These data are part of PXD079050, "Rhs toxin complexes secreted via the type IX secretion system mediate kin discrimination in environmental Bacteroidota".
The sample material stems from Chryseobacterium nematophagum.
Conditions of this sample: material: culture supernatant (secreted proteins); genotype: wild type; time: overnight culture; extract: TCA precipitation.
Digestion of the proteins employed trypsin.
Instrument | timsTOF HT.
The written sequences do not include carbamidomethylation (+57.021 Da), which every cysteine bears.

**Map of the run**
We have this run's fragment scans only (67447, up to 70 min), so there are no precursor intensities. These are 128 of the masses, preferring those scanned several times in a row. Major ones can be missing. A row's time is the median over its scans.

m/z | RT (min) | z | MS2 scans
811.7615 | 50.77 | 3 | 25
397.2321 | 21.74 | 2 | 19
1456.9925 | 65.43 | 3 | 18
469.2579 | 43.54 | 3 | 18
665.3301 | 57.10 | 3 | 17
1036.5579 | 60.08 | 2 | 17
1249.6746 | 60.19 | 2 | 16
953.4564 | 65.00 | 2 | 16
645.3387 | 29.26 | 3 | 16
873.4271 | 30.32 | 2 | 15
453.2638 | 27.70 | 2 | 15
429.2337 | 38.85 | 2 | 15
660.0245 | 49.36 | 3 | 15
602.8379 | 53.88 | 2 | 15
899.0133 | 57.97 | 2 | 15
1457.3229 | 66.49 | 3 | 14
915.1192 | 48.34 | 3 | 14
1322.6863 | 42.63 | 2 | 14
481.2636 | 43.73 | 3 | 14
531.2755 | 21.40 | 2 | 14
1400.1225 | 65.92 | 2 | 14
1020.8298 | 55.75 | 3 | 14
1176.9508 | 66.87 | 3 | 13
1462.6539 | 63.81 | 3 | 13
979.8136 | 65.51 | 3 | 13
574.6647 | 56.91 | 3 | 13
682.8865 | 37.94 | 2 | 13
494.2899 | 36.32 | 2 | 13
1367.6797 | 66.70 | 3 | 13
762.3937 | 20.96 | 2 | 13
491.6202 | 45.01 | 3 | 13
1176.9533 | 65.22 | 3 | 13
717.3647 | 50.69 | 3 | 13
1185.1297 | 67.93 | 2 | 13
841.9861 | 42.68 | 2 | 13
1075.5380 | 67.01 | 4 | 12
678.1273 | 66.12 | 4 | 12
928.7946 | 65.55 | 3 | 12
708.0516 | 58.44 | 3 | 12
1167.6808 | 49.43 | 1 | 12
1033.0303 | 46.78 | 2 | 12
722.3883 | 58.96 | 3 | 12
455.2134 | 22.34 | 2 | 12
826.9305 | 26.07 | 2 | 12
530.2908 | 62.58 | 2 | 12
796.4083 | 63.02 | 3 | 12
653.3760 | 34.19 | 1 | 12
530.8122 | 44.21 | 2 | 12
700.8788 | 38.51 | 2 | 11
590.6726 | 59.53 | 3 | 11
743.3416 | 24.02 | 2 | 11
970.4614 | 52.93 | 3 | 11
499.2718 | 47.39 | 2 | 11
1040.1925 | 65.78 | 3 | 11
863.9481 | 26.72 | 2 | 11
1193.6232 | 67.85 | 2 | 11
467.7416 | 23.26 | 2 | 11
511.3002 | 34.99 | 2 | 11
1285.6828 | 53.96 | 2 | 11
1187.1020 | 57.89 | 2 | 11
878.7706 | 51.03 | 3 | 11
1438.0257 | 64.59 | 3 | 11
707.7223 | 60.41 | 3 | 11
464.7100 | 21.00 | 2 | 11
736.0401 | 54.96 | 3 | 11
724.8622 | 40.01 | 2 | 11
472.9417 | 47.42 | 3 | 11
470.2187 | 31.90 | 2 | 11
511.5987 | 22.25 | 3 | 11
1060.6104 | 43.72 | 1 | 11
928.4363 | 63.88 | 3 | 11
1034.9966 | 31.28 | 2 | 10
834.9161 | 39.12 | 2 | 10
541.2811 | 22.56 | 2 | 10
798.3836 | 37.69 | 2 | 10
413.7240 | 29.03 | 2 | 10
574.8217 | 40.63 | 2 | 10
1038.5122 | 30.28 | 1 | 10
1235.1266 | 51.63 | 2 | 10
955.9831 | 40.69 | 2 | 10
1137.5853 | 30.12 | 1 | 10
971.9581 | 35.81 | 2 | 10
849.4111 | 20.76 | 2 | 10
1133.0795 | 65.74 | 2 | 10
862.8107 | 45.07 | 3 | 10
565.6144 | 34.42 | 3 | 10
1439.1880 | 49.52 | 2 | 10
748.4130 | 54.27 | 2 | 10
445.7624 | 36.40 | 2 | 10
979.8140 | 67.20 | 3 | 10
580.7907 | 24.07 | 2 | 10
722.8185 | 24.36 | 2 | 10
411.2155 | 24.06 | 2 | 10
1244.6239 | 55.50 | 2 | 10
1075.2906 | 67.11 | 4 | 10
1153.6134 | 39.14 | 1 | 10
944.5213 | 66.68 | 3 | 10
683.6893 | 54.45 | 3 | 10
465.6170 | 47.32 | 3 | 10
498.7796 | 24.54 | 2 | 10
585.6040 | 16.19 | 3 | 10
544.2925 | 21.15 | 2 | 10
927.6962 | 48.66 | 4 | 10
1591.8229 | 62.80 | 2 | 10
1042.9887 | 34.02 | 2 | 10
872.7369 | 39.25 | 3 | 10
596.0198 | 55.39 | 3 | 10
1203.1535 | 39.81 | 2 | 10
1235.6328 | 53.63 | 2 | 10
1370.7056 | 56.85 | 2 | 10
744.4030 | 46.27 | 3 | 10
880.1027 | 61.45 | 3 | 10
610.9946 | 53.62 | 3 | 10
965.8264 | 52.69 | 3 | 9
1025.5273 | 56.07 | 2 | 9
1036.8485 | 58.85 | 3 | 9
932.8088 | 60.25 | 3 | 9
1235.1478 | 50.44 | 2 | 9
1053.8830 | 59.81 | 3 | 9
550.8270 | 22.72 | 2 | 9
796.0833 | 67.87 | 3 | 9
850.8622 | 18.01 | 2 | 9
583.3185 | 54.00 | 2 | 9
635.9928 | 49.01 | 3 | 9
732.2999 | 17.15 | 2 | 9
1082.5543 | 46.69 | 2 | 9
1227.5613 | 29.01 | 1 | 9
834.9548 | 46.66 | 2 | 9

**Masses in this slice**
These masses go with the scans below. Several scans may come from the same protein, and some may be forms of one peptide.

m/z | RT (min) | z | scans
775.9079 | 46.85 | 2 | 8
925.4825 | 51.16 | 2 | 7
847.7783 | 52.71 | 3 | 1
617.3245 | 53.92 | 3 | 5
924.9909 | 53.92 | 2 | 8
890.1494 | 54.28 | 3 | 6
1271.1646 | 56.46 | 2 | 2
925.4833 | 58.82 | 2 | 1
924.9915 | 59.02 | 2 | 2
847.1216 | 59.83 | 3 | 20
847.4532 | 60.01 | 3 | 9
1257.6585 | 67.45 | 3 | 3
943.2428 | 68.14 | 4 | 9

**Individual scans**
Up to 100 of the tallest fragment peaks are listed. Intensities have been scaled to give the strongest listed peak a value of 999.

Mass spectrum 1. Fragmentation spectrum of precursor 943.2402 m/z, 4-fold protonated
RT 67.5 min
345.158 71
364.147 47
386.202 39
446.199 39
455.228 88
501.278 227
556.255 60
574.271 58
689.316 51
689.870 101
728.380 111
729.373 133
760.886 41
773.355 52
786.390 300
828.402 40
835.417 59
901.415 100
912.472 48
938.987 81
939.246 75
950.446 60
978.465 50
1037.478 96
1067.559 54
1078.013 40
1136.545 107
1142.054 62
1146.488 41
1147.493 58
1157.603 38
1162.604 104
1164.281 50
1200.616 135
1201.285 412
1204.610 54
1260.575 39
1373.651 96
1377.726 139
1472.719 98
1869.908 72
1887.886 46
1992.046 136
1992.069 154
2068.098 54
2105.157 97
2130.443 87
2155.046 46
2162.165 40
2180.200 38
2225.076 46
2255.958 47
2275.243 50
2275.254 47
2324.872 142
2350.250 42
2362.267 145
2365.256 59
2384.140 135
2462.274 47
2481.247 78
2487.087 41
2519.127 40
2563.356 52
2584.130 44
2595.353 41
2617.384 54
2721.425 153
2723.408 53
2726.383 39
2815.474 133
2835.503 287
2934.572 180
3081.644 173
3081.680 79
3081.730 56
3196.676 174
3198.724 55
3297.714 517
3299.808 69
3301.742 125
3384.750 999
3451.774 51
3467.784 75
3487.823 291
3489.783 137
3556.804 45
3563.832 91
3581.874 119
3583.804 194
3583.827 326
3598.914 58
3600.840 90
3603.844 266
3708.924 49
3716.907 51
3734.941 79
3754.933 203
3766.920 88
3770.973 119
Potential peptides: {"AVNTSTDFVIQLDNAIKNSYVVKIVSDSGETVNTK": 0.90}
Annotated peaks: 364.147: int TDF, 386.202: b4, 455.228: b5-H2O, 689.316: b7, 835.417: y8, 938.987: prec-NH3⁴⁺, 939.246: prec-NH3⁴⁺ isotope, 950.446: y9, 1037.478: y10, 1136.545: y11, 1162.604: y32³⁺, 1200.616: y33³⁺, 1377.726: y13, 2068.098: y19, 2481.247: y23, 2617.384: b24-NH3, 2835.503: y26, 2934.572: y27, 3081.644: y28, 3196.676: y29, 3297.714: y30, 3384.750: y31, 3467.784: y32-H2O, 3581.874: y33-H2O

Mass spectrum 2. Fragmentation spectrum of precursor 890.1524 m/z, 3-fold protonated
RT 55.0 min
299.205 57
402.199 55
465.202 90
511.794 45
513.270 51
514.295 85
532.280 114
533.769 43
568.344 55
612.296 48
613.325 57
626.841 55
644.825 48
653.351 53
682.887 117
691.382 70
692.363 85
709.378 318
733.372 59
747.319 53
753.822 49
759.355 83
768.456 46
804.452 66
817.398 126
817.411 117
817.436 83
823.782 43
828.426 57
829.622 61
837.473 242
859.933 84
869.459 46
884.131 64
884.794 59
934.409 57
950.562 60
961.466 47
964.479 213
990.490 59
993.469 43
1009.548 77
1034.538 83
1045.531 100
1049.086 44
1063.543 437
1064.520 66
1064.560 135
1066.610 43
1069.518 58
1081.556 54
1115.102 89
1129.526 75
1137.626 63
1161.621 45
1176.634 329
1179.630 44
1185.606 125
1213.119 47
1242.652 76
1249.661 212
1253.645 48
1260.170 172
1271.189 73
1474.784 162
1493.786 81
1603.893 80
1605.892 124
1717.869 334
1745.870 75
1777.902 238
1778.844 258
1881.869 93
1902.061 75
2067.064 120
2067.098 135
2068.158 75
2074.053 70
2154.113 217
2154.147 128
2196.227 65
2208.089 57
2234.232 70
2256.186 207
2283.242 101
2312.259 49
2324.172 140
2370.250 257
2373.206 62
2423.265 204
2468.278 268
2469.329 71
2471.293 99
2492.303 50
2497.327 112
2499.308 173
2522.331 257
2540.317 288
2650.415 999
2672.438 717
Potential peptides: {"KAVNTSTDFVIQ(+0.98)LDNAIKNSYVVK": 0.55, "KAVNTSTDFVIQLDN(+0.98)AIKNSYVVK": 0.40}
The peaks do not settle the modification site.
Annotated peaks, assuming the first: 299.205: b3, 402.199: int VNTS, 514.295: b5, 532.280: b10²⁺, 644.825: b12-NH3²⁺, 653.351: b12²⁺, 691.382: y6-H2O, 692.363: y6-NH3, 709.378: y6, 817.411: b8, 837.473: y7, 859.933: b16²⁺, 884.131: prec-H2O³⁺, 950.562: y8, 964.479: b9, 1034.538: y18²⁺, 1045.531: b10-H2O, 1063.543: b10, 1176.634: b11, 1185.606: y21²⁺, 1474.784: y13-H2O, 1605.892: y14, 2074.053: b19, 2256.186: y20, 2324.172: b21, 2370.250: y21, 2423.265: b22, 2469.329: y22, 2522.331: b23, 2540.317: y23

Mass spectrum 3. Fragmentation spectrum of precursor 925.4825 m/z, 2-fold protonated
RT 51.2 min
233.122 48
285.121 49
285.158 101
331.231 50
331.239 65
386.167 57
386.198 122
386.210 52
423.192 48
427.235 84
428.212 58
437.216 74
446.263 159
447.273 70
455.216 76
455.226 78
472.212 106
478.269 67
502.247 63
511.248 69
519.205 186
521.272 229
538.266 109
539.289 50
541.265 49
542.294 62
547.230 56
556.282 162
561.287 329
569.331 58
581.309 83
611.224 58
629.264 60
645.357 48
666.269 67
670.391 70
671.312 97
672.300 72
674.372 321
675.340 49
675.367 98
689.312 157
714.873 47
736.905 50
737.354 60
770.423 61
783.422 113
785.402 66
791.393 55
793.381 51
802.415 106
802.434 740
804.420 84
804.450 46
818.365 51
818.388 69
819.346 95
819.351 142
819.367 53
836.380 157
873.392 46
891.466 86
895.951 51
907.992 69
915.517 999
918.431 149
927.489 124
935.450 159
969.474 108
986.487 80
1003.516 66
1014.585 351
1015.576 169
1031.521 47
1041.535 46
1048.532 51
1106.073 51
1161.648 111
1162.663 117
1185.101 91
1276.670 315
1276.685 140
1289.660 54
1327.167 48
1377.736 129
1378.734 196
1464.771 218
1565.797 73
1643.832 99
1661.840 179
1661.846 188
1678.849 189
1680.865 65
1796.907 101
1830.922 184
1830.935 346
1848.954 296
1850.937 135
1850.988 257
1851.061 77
Against scan 1, this peptide measures about 1919.98 Da lighter. Recurring here: that scan's b4 and b7. Moved by the same mass: that scan's y26 to 915.517 (y8 here), y27 to 1014.585 (y9 here), y28 to 1161.648 (y10 here), y29 to 1276.685 (y11 here), y30 to 1377.736 (y12 here).
Potential peptides: {"AVNTSTDFVIQLDN(+0.98)AIK": 0.98}
Annotated peaks: 285.158: b3, 331.231: y3, 386.198: b4, 446.263: y4, 455.226: b5-H2O, 556.282: b6-H2O, 561.287: y5, 671.312: b7-H2O, 674.372: y6, 689.312: b7, 785.402: y7-NH3, 802.434: y7, 818.365: b8-H2O, 819.351: b8-NH3, 836.380: b8, 915.517: y8, 918.431: b9-NH3, 935.450: b9, 1014.585: y9, 1031.521: b10-NH3, 1048.532: b10, 1161.648: y10, 1276.685: y11, 1289.660: b12, 1377.736: y12, 1378.734: y12 isotope, 1464.771: y13, 1565.797: y14, 1661.840: y15-H2O

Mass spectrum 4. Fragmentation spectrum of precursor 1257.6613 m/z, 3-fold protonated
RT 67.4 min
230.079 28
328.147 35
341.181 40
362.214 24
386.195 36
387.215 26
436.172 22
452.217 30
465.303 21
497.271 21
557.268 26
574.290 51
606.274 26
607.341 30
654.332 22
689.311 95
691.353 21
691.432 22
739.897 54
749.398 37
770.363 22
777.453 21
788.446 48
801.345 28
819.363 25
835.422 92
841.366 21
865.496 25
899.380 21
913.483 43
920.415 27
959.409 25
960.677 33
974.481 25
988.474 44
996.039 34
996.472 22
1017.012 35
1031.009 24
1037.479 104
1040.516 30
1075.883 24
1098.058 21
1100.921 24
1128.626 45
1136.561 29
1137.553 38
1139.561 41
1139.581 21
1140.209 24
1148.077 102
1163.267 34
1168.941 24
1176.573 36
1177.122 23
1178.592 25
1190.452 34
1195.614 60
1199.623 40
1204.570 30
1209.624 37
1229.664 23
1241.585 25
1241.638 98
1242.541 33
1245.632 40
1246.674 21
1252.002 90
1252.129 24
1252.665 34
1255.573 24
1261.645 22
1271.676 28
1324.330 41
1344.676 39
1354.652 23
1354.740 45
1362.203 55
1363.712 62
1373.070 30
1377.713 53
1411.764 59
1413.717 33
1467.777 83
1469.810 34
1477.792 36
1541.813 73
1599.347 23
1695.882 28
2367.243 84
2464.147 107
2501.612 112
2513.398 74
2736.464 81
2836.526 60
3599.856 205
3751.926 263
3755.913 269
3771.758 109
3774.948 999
Against scan 1, this peptide measures about 1.03 Da heavier. Shared peaks include scan 1's b7, y8, y10, y11 and y13. Shifted by that mass: scan 1's y26 to 2836.526.
Potential peptides: {"AVNTSTDFVIQLDNAIKN(+0.98)SYVVKIVSDSGETVNTK": 0.50, "AVNTSTDFVIQLDN(+0.98)AIKNSYVVKIVSDSGETVNTK": 0.45}
The peaks do not settle the modification site.
Annotated peaks, assuming the first: 574.290: b6, 689.311: b7, 691.353: y6, 788.446: y15²⁺, 819.363: b8-NH3, 835.422: y8, 913.483: y17²⁺, 1017.012: b19²⁺, 1037.479: y10, 1136.561: y11, 1139.561: b21-NH3²⁺, 1148.077: b21²⁺, 1176.573: b11, 1241.638: y23²⁺, 1252.665: b23-H2O²⁺, 1261.645: b23²⁺, 1271.676: b12-H2O, 1362.203: y25²⁺, 1377.713: y13, 1541.813: y28²⁺, 1599.347: y29²⁺, 2367.243: y22, 2836.526: y26

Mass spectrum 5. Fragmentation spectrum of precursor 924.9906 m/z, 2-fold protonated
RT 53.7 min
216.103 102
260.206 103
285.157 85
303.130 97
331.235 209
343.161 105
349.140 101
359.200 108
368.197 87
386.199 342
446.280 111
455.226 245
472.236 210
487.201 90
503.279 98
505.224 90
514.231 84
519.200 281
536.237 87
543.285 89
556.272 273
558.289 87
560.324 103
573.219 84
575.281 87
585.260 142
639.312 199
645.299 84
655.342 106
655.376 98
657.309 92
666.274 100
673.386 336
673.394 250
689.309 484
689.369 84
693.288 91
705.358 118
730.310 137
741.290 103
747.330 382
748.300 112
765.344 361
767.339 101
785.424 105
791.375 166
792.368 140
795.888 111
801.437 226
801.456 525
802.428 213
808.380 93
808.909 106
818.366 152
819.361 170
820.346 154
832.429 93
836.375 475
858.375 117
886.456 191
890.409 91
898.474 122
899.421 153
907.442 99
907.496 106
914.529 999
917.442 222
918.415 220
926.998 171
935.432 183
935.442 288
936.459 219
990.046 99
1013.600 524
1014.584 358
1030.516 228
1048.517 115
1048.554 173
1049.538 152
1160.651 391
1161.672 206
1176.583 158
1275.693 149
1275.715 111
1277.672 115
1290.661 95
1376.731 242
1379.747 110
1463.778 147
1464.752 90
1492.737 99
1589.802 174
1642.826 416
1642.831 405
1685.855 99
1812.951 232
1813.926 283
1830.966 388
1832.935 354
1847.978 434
Relative to scan 3, the neutral mass is about 0.98 Da lighter. Shared peaks include scan 3's b3, b4, b7, b8, b9, b10 and y3. Shifted by that mass: scan 3's y6 to 673.386, y7 to 801.456, y8 to 914.529, y9 to 1013.600, y10 to 1160.651.
Potential peptides: {"AVNTSTDFVIQLDNAIK": 0.99}
Annotated peaks: 285.157: b3, 303.130: int NTS, 331.235: y3, 343.161: int LDN, 368.197: b4-H2O, 386.199: b4, 455.226: b5-H2O, 543.285: y5-NH3, 556.272: b6-H2O, 655.376: y6-H2O, 673.386: y6, 689.309: b7, 801.456: y7, 808.380: a8, 818.366: b8-H2O, 819.361: b8-NH3, 836.375: b8, 914.529: y8, 917.442: b9-H2O, 918.415: b9-NH3, 935.442: b9, 1013.600: y9, 1030.516: b10-H2O, 1048.517: b10, 1160.651: y10, 1176.583: b11, 1275.693: y11, 1376.731: y12, 1463.778: y13, 1589.802: b15, 1685.855: b16-NH3

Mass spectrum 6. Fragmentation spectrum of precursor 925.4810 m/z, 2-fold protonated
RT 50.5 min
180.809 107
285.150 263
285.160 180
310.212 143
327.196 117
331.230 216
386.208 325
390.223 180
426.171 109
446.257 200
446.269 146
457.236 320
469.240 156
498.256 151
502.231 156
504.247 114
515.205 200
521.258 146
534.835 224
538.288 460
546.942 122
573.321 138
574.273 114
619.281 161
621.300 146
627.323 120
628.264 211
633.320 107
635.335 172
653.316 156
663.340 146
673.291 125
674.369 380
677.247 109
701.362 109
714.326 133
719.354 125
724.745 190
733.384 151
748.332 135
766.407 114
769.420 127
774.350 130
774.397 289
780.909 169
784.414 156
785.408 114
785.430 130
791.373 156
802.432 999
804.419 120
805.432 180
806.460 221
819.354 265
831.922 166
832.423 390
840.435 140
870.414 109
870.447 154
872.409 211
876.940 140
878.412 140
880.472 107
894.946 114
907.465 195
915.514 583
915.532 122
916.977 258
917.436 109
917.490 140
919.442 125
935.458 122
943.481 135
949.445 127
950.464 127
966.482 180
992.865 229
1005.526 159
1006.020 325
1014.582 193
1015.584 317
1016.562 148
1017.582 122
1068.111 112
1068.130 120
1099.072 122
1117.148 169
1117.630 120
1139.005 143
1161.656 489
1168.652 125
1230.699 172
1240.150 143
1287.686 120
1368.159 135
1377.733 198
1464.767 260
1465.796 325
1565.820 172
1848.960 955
The same precursor as scan 3. Recurring here: scan 3's y6, y7, y8, y9, y10, y12, y13 and y14.
Potential peptides: {"AVNTSTDFVIQLDN(+0.98)AIK": 0.98}
Annotated peaks: 285.160: b3, 331.230: y3, 386.208: b4, 446.257: y4, 574.273: b6, 674.369: y6, 774.397: y14-H2O²⁺, 784.414: y7-H2O, 785.408: y7-NH3, 802.432: y7, 819.354: b8-NH3, 831.922: y15-NH3²⁺, 840.435: y15²⁺, 915.514: y8, 916.977: prec-NH3²⁺, 917.436: b9-H2O, 935.458: b9, 1014.582: y9, 1161.656: y10, 1377.733: y12, 1464.767: y13, 1565.820: y14

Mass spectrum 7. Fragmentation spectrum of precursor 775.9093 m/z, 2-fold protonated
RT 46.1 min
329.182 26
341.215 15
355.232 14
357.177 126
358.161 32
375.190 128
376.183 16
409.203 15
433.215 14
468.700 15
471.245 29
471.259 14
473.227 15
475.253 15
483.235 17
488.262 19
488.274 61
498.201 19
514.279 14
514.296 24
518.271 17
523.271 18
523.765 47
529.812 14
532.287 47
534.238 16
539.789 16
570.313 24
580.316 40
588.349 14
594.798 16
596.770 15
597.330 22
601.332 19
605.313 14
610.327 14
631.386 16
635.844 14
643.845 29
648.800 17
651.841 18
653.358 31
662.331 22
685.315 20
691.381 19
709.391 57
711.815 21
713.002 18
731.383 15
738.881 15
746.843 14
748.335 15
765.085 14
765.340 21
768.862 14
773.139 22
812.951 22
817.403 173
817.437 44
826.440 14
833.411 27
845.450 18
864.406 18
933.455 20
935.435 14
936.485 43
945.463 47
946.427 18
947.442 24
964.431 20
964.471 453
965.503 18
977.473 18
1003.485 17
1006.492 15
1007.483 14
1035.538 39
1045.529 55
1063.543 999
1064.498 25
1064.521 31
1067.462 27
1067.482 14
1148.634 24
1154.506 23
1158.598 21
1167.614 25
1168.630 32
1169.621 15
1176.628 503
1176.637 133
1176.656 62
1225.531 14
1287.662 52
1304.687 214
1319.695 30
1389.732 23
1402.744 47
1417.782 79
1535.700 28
Potential peptides: {"KAVNTSTDFVIQLD": 0.99}
Annotated peaks: 355.232: int IQL, 357.177: y3-H2O, 358.161: y3-NH3, 375.190: y3, 409.203: b8²⁺, 471.245: y4-NH3, 475.253: int DFVI, 488.274: y4, 514.296: b5, 523.271: b10-H2O²⁺, 523.765: b10-NH3²⁺, 570.313: y5-NH3, 601.332: b6, 643.845: b12-H2O²⁺, 709.391: b13²⁺, 817.403: b8, 933.455: y8-NH3, 936.485: a9, 947.442: b9-NH3, 964.471: b9, 1045.529: b10-H2O, 1063.543: b10, 1148.634: a11, 1158.598: b11-H2O, 1176.628: b11, 1287.662: b12-NH3, 1304.687: b12, 1417.782: b13

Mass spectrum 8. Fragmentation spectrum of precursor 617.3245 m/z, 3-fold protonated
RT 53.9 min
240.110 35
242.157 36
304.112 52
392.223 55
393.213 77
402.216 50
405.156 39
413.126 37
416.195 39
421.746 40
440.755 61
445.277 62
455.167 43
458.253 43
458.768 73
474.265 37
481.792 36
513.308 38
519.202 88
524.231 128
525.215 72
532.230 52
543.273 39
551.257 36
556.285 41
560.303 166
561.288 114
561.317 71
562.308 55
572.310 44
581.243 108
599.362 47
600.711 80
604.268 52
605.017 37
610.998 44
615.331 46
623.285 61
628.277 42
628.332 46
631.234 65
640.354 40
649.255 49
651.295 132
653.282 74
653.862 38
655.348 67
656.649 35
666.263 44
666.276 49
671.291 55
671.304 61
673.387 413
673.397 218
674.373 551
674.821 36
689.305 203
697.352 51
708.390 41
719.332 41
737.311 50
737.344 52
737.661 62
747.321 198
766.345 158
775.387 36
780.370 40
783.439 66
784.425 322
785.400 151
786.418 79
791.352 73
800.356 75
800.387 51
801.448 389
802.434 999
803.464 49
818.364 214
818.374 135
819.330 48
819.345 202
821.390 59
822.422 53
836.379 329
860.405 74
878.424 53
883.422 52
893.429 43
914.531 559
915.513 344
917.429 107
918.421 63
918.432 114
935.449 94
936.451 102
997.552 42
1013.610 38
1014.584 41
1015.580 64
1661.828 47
Same neutral mass as scan 3, at another charge, but 3 min later. A modification may sit on another residue here, which would move the fragments between the two sites. The peaks in common include scan 3's b7, b8, b9, y7, y8 and y9.
Potential peptides: {"AVNTSTDFVIQ(+0.98)LDNAIK": 0.60, "AVNTSTDFVIQLDNAIK with an M+1 precursor": 0.20, "something else": 0.20}
The extra dalton could be deamidation or an isotope peak.
Annotated peaks, assuming the first: 304.112: int STD, 445.277: y4, 543.273: y5-NH3, 560.303: y5, 671.304: b7-H2O, 673.387: y6, 689.305: b7, 784.425: y7-H2O, 785.400: y7-NH3, 802.434: y7, 818.364: b8-H2O, 819.345: b8-NH3, 836.379: b8, 915.513: y8, 917.429: b9-H2O, 918.421: b9-NH3, 918.432: b9-H2O isotope, 935.449: b9, 936.451: b9 isotope, 997.552: y9-NH3, 1014.584: y9, 1661.828: y15-H2O

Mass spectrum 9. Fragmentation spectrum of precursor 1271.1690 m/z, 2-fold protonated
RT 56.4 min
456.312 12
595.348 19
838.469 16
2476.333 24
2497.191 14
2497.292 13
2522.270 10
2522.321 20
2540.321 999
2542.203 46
Potential peptides: {"AVNTSTDFVIQLDNAIKN(+0.98)SYVVK with an M+1 precursor": 0.40, "AVNTSTDFVIQ(+0.98)LDNAIKN(+0.98)SYVVK": 0.05, "something else": 0.55}
Annotated peaks, assuming the first: 595.348: y5, 838.469: y7, 2540.321: prec

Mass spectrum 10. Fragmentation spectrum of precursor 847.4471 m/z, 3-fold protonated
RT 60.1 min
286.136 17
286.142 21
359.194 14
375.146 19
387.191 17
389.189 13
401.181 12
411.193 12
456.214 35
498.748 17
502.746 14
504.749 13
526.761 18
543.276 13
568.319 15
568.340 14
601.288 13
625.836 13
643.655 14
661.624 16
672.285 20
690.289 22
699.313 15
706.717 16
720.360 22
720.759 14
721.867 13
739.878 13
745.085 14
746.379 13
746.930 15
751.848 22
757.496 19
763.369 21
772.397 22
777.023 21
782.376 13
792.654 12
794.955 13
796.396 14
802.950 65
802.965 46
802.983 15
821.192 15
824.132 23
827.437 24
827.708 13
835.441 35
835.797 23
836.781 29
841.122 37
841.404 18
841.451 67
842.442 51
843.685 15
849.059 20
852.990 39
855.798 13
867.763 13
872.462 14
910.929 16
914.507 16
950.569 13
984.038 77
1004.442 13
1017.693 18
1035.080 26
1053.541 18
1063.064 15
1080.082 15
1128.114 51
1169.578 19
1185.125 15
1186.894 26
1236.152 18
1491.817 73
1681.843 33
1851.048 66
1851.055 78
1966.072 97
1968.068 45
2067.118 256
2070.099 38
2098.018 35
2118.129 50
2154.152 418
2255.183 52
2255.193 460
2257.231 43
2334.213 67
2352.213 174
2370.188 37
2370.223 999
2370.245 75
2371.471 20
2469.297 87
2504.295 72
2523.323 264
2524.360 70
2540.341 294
Potential peptides: {"AVN(+0.98)TSTDFVIQLDNAIKNSYVVK": 0.85, "something else": 0.15}
Annotated peaks: 286.142: b3, 359.194: a4, 387.191: b4, 456.214: b5-H2O, 568.319: y10²⁺, 625.836: y11²⁺, 672.285: b7-H2O, 690.289: b7, 802.950: y14²⁺, 841.451: prec-H2O³⁺, 950.569: y8, 1128.114: y20²⁺, 1491.817: y13, 1851.048: y16, 1966.072: y17, 2067.118: y18, 2154.152: y19, 2255.193: y20, 2352.213: y21-H2O, 2370.223: y21, 2469.297: y22, 2540.341: prec

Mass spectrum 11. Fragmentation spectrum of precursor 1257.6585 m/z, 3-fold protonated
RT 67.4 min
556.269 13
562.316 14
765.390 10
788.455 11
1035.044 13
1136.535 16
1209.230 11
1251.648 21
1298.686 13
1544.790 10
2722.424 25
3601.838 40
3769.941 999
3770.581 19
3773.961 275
Potential peptides: {"AVNTSTDFVIQLDNAIKNSYVVKIVSDSGETVNTK with an M+1 precursor": 0.50, "AVNTSTDFVIQLDNAIKN(+0.98)SYVVKIVSDSGETVNTK": 0.05, "something else": 0.45}
Annotated peaks, assuming the first: 556.269: b6-H2O, 562.316: y5, 1136.535: y11, 1251.648: prec-NH3³⁺, 2722.424: y25, 3769.941: prec

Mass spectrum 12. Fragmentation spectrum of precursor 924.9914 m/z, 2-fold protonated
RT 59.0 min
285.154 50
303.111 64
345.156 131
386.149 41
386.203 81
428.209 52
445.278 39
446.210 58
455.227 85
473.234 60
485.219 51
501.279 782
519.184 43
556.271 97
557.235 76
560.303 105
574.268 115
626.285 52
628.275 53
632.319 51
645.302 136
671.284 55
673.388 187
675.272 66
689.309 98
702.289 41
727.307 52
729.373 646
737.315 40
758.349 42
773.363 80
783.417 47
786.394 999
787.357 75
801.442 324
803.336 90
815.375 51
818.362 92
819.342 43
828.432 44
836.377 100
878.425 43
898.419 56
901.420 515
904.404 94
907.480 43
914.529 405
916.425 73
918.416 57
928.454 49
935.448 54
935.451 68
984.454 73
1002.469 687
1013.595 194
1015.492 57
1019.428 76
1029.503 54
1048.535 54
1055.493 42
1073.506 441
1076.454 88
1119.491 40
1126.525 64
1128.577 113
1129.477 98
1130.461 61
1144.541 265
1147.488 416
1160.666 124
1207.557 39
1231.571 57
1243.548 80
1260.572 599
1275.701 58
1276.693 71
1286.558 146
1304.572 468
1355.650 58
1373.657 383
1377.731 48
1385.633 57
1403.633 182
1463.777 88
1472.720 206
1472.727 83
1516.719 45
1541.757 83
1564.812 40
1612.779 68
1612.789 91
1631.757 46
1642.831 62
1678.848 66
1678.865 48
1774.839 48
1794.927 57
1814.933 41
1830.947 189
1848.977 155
The same precursor as scan 5, but 5 min later. Shared peaks include that scan's b10, y6, y7, y8, y9, y10, y11 and y13.
Potential peptides: {"AVNTSTDFVIQLDNAIK": 0.99}
Annotated peaks: 285.154: b3, 386.203: b4, 445.278: y4, 455.227: b5-H2O, 473.234: b5, 556.271: b6-H2O, 560.303: y5, 673.388: y6, 689.309: b7, 801.442: y7, 818.362: b8-H2O, 819.342: b8-NH3, 836.377: b8, 914.529: y8, 918.416: b9-NH3, 935.448: b9, 1013.595: y9, 1048.535: b10, 1160.666: y10, 1275.701: y11, 1276.693: y11 isotope, 1463.777: y13, 1564.812: y14, 1678.865: y15, 1848.977: prec

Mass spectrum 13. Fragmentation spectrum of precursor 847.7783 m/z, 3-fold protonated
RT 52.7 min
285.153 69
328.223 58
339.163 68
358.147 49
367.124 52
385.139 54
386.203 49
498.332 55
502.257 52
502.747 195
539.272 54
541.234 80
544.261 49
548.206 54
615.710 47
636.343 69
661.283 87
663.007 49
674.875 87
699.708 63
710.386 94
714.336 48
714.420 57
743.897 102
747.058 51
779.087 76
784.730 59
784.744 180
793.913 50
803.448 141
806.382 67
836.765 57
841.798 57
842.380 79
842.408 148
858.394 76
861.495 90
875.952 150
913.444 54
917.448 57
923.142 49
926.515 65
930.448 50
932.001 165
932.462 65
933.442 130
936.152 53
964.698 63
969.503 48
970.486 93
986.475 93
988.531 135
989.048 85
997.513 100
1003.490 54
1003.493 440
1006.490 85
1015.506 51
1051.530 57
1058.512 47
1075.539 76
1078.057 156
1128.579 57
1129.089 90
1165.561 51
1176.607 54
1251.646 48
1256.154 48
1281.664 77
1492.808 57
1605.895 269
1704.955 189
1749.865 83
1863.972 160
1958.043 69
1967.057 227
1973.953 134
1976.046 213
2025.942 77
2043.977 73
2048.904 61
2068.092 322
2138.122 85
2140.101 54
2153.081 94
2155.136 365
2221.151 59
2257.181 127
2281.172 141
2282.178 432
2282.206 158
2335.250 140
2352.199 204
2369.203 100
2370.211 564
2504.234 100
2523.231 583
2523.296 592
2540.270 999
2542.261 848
Potential peptides: {"AVNTSTDFVIQLDNAIKN(+0.98)SYVVK with an M+1 precursor": 0.90}
Annotated peaks: 285.153: b3, 328.223: y3-NH3, 386.203: b4, 710.386: y6, 803.448: y14²⁺, 917.448: b9-H2O, 926.515: y16²⁺, 1078.057: y19²⁺, 1128.579: y20²⁺, 1129.089: y20²⁺ isotope, 1176.607: b11, 1251.646: y11, 1492.808: y13, 1605.895: y14, 1704.955: y15, 1967.057: y17, 2068.092: y18, 2138.122: y19-NH3, 2155.136: y19, 2352.199: y21-H2O, 2370.211: y21

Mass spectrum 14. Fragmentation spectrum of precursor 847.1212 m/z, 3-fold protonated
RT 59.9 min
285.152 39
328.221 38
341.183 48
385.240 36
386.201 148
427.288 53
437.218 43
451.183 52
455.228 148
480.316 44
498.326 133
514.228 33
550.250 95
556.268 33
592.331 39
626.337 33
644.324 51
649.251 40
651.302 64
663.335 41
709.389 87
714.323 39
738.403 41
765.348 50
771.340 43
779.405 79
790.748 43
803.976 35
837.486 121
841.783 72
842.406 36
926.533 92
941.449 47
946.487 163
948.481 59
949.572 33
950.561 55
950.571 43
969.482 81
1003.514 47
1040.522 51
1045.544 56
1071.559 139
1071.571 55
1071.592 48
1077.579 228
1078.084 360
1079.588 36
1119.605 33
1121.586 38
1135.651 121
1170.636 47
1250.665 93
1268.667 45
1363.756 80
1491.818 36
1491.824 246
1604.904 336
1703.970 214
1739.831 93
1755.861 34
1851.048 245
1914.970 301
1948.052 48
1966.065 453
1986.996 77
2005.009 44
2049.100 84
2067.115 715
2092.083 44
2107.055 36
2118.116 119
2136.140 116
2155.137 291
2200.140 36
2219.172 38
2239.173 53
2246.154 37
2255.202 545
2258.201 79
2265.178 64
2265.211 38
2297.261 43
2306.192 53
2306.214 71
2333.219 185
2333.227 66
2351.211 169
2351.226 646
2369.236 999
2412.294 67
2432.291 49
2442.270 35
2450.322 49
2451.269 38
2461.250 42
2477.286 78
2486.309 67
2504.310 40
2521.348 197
Compared with scan 10, this peptide measures about 0.98 Da lighter. The peaks in common include that scan's y8, y13, y16, y17, y18 and y20. Shifted by that mass: that scan's y21 to 2369.236.
Potential peptides: {"AVNTSTDFVIQLDNAIKNSYVVK": 0.99}
Annotated peaks: 285.152: b3, 328.221: y3-NH3, 386.201: b4, 451.183: int STDF, 455.228: b5-H2O, 556.268: b6-H2O, 709.389: y6, 837.486: y7, 950.571: y8, 1077.579: y19²⁺, 1078.084: y19²⁺ isotope, 1135.651: y10, 1250.665: y11, 1363.756: y12, 1491.818: y13, 1604.904: y14, 1703.970: y15, 1851.048: y16, 1948.052: y17-H2O, 1966.065: y17, 2049.100: y18-H2O, 2067.115: y18, 2136.140: y19-H2O, 2255.202: y20, 2351.226: y21-H2O, 2369.236: y21, 2450.322: y22-H2O, 2451.269: y22-NH3

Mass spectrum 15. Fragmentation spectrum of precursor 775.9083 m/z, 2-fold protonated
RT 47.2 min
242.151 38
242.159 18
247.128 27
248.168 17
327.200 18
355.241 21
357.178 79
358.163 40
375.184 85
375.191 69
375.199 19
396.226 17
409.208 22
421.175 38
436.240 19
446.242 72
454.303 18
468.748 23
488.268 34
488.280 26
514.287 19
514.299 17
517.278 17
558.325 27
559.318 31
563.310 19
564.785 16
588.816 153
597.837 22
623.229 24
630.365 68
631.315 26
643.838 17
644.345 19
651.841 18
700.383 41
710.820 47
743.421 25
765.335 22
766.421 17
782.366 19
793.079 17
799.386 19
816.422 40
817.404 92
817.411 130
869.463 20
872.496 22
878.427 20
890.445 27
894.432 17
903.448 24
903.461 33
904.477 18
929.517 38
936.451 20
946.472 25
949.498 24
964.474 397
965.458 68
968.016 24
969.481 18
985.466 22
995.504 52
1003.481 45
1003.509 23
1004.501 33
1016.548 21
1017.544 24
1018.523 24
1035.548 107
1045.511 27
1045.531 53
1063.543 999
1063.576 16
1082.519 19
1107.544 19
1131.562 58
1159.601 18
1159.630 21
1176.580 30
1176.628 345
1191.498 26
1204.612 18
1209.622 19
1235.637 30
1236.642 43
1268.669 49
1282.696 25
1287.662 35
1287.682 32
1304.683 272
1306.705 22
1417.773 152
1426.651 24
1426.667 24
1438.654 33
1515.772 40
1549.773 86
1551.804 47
The same precursor as scan 7. Shared peaks include that scan's b8²⁺, b9, b10, b11, b12, b13, y3 and y4.
Potential peptides: {"KAVNTSTDFVIQLD": 0.99}
Annotated peaks: 242.151: int IQ, 247.128: y2, 357.178: y3-H2O, 358.163: y3-NH3, 375.184: y3, 396.226: b4-NH3, 409.208: b8²⁺, 454.303: int VIQL, 488.268: y4, 514.299: b5, 588.816: b11²⁺, 643.838: b12-H2O²⁺, 644.345: b12-H2O²⁺ isotope, 700.383: b13-H2O²⁺, 799.386: b8-H2O, 817.404: b8, 946.472: b9-H2O, 964.474: b9, 1035.548: a10, 1045.531: b10-H2O, 1063.543: b10, 1159.601: b11-NH3, 1176.628: b11, 1287.662: b12-NH3, 1304.683: b12, 1417.773: b13

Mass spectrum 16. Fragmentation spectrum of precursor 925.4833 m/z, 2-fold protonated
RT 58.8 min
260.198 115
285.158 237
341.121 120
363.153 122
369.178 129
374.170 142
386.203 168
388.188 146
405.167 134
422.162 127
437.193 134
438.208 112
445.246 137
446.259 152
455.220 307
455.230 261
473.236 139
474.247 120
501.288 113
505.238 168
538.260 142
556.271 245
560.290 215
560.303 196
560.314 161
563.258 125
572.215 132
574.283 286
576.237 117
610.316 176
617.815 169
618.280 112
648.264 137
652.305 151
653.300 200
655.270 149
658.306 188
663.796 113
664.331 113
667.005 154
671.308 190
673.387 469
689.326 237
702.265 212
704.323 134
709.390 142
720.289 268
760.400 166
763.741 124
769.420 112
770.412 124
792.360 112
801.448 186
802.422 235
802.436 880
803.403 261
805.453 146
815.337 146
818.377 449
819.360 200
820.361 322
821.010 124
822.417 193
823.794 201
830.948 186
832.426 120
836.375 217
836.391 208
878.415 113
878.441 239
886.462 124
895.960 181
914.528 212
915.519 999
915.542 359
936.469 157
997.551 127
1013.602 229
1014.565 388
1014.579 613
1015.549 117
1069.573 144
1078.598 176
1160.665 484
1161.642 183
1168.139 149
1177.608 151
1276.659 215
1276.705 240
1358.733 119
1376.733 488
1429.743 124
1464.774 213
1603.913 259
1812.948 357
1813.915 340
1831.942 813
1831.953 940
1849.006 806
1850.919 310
Same precursor as scan 3, but 8 min later. A modification may sit on another residue here, which would move the fragments between the two sites. Recurring here: that scan's b4, b8, y7, y8, y9, y10, y11 and y13.
Potential peptides: {"AVNTSTDFVIQ(+0.98)LDNAIK": 0.70, "AVNTSTDFVIQLDNAIK with an M+1 precursor": 0.30}
The extra dalton could be deamidation or an isotope peak.
Annotated peaks, assuming the first: 260.198: y2, 285.158: b3, 369.178: b4-NH3, 386.203: b4, 455.220: b5-H2O, 473.236: b5, 556.271: b6-H2O, 560.303: y5, 574.283: b6, 671.308: b7-H2O, 673.387: y6, 802.436: y7, 818.377: b8-H2O, 819.360: b8-NH3, 836.375: b8, 915.519: y8, 997.551: y9-NH3, 1014.579: y9, 1161.642: y10, 1276.659: y11, 1464.774: y13

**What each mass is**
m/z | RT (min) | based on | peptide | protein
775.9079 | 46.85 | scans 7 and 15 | KAVNTSTDFVIQLD | T9SS C-terminal target domain-containing protein (A0A3M7LCL1)
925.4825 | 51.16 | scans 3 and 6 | AVNTSTDFVIQLDN(+0.98)AIK | T9SS C-terminal target domain-containing protein (A0A3M7LCL1)
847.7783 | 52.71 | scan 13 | AVNTSTDFVIQLDNAIKN(+0.98)SYVVK with an M+1 precursor | T9SS C-terminal target domain-containing protein (A0A3M7LCL1)
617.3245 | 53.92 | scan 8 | AVNTSTDFVIQ(+0.98)LDNAIK (uncertain) | T9SS C-terminal target domain-containing protein (A0A3M7LCL1), if the peptide is right
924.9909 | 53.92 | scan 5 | AVNTSTDFVIQLDNAIK | T9SS C-terminal target domain-containing protein (A0A3M7LCL1)
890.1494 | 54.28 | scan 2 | KAVNTSTDFVIQ(+0.98)LDNAIKNSYVVK (site uncertain) | T9SS C-terminal target domain-containing protein (A0A3M7LCL1)
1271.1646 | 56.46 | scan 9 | AVNTSTDFVIQLDNAIKN(+0.98)SYVVK with an M+1 precursor (only a guess) | T9SS C-terminal target domain-containing protein (A0A3M7LCL1), if the peptide is right
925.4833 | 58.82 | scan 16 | AVNTSTDFVIQ(+0.98)LDNAIK (uncertain) | T9SS C-terminal target domain-containing protein (A0A3M7LCL1)
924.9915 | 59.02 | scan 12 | AVNTSTDFVIQLDNAIK | T9SS C-terminal target domain-containing protein (A0A3M7LCL1)
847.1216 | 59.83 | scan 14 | AVNTSTDFVIQLDNAIKNSYVVK | T9SS C-terminal target domain-containing protein (A0A3M7LCL1)
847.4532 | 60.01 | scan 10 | AVN(+0.98)TSTDFVIQLDNAIKNSYVVK | T9SS C-terminal target domain-containing protein (A0A3M7LCL1)
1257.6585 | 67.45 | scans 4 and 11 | AVNTSTDFVIQLDNAIKN(+0.98)SYVVKIVSDSGETVNTK (site uncertain) | T9SS C-terminal target domain-containing protein (A0A3M7LCL1)
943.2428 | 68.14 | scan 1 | AVNTSTDFVIQLDNAIKNSYVVKIVSDSGETVNTK | T9SS C-terminal target domain-containing protein (A0A3M7LCL1)

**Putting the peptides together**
- Scans 1, 2, 3, 4, 5, 6, 7, 10, 12, 13, 14, 15 and 16: 5 peptides of T9SS C-terminal target domain-containing protein (D1632_04700, A0A3M7LCL1). These scans cover residues 615-650 of its 653 residues. Scans 8, 9 and 11 may belong here too.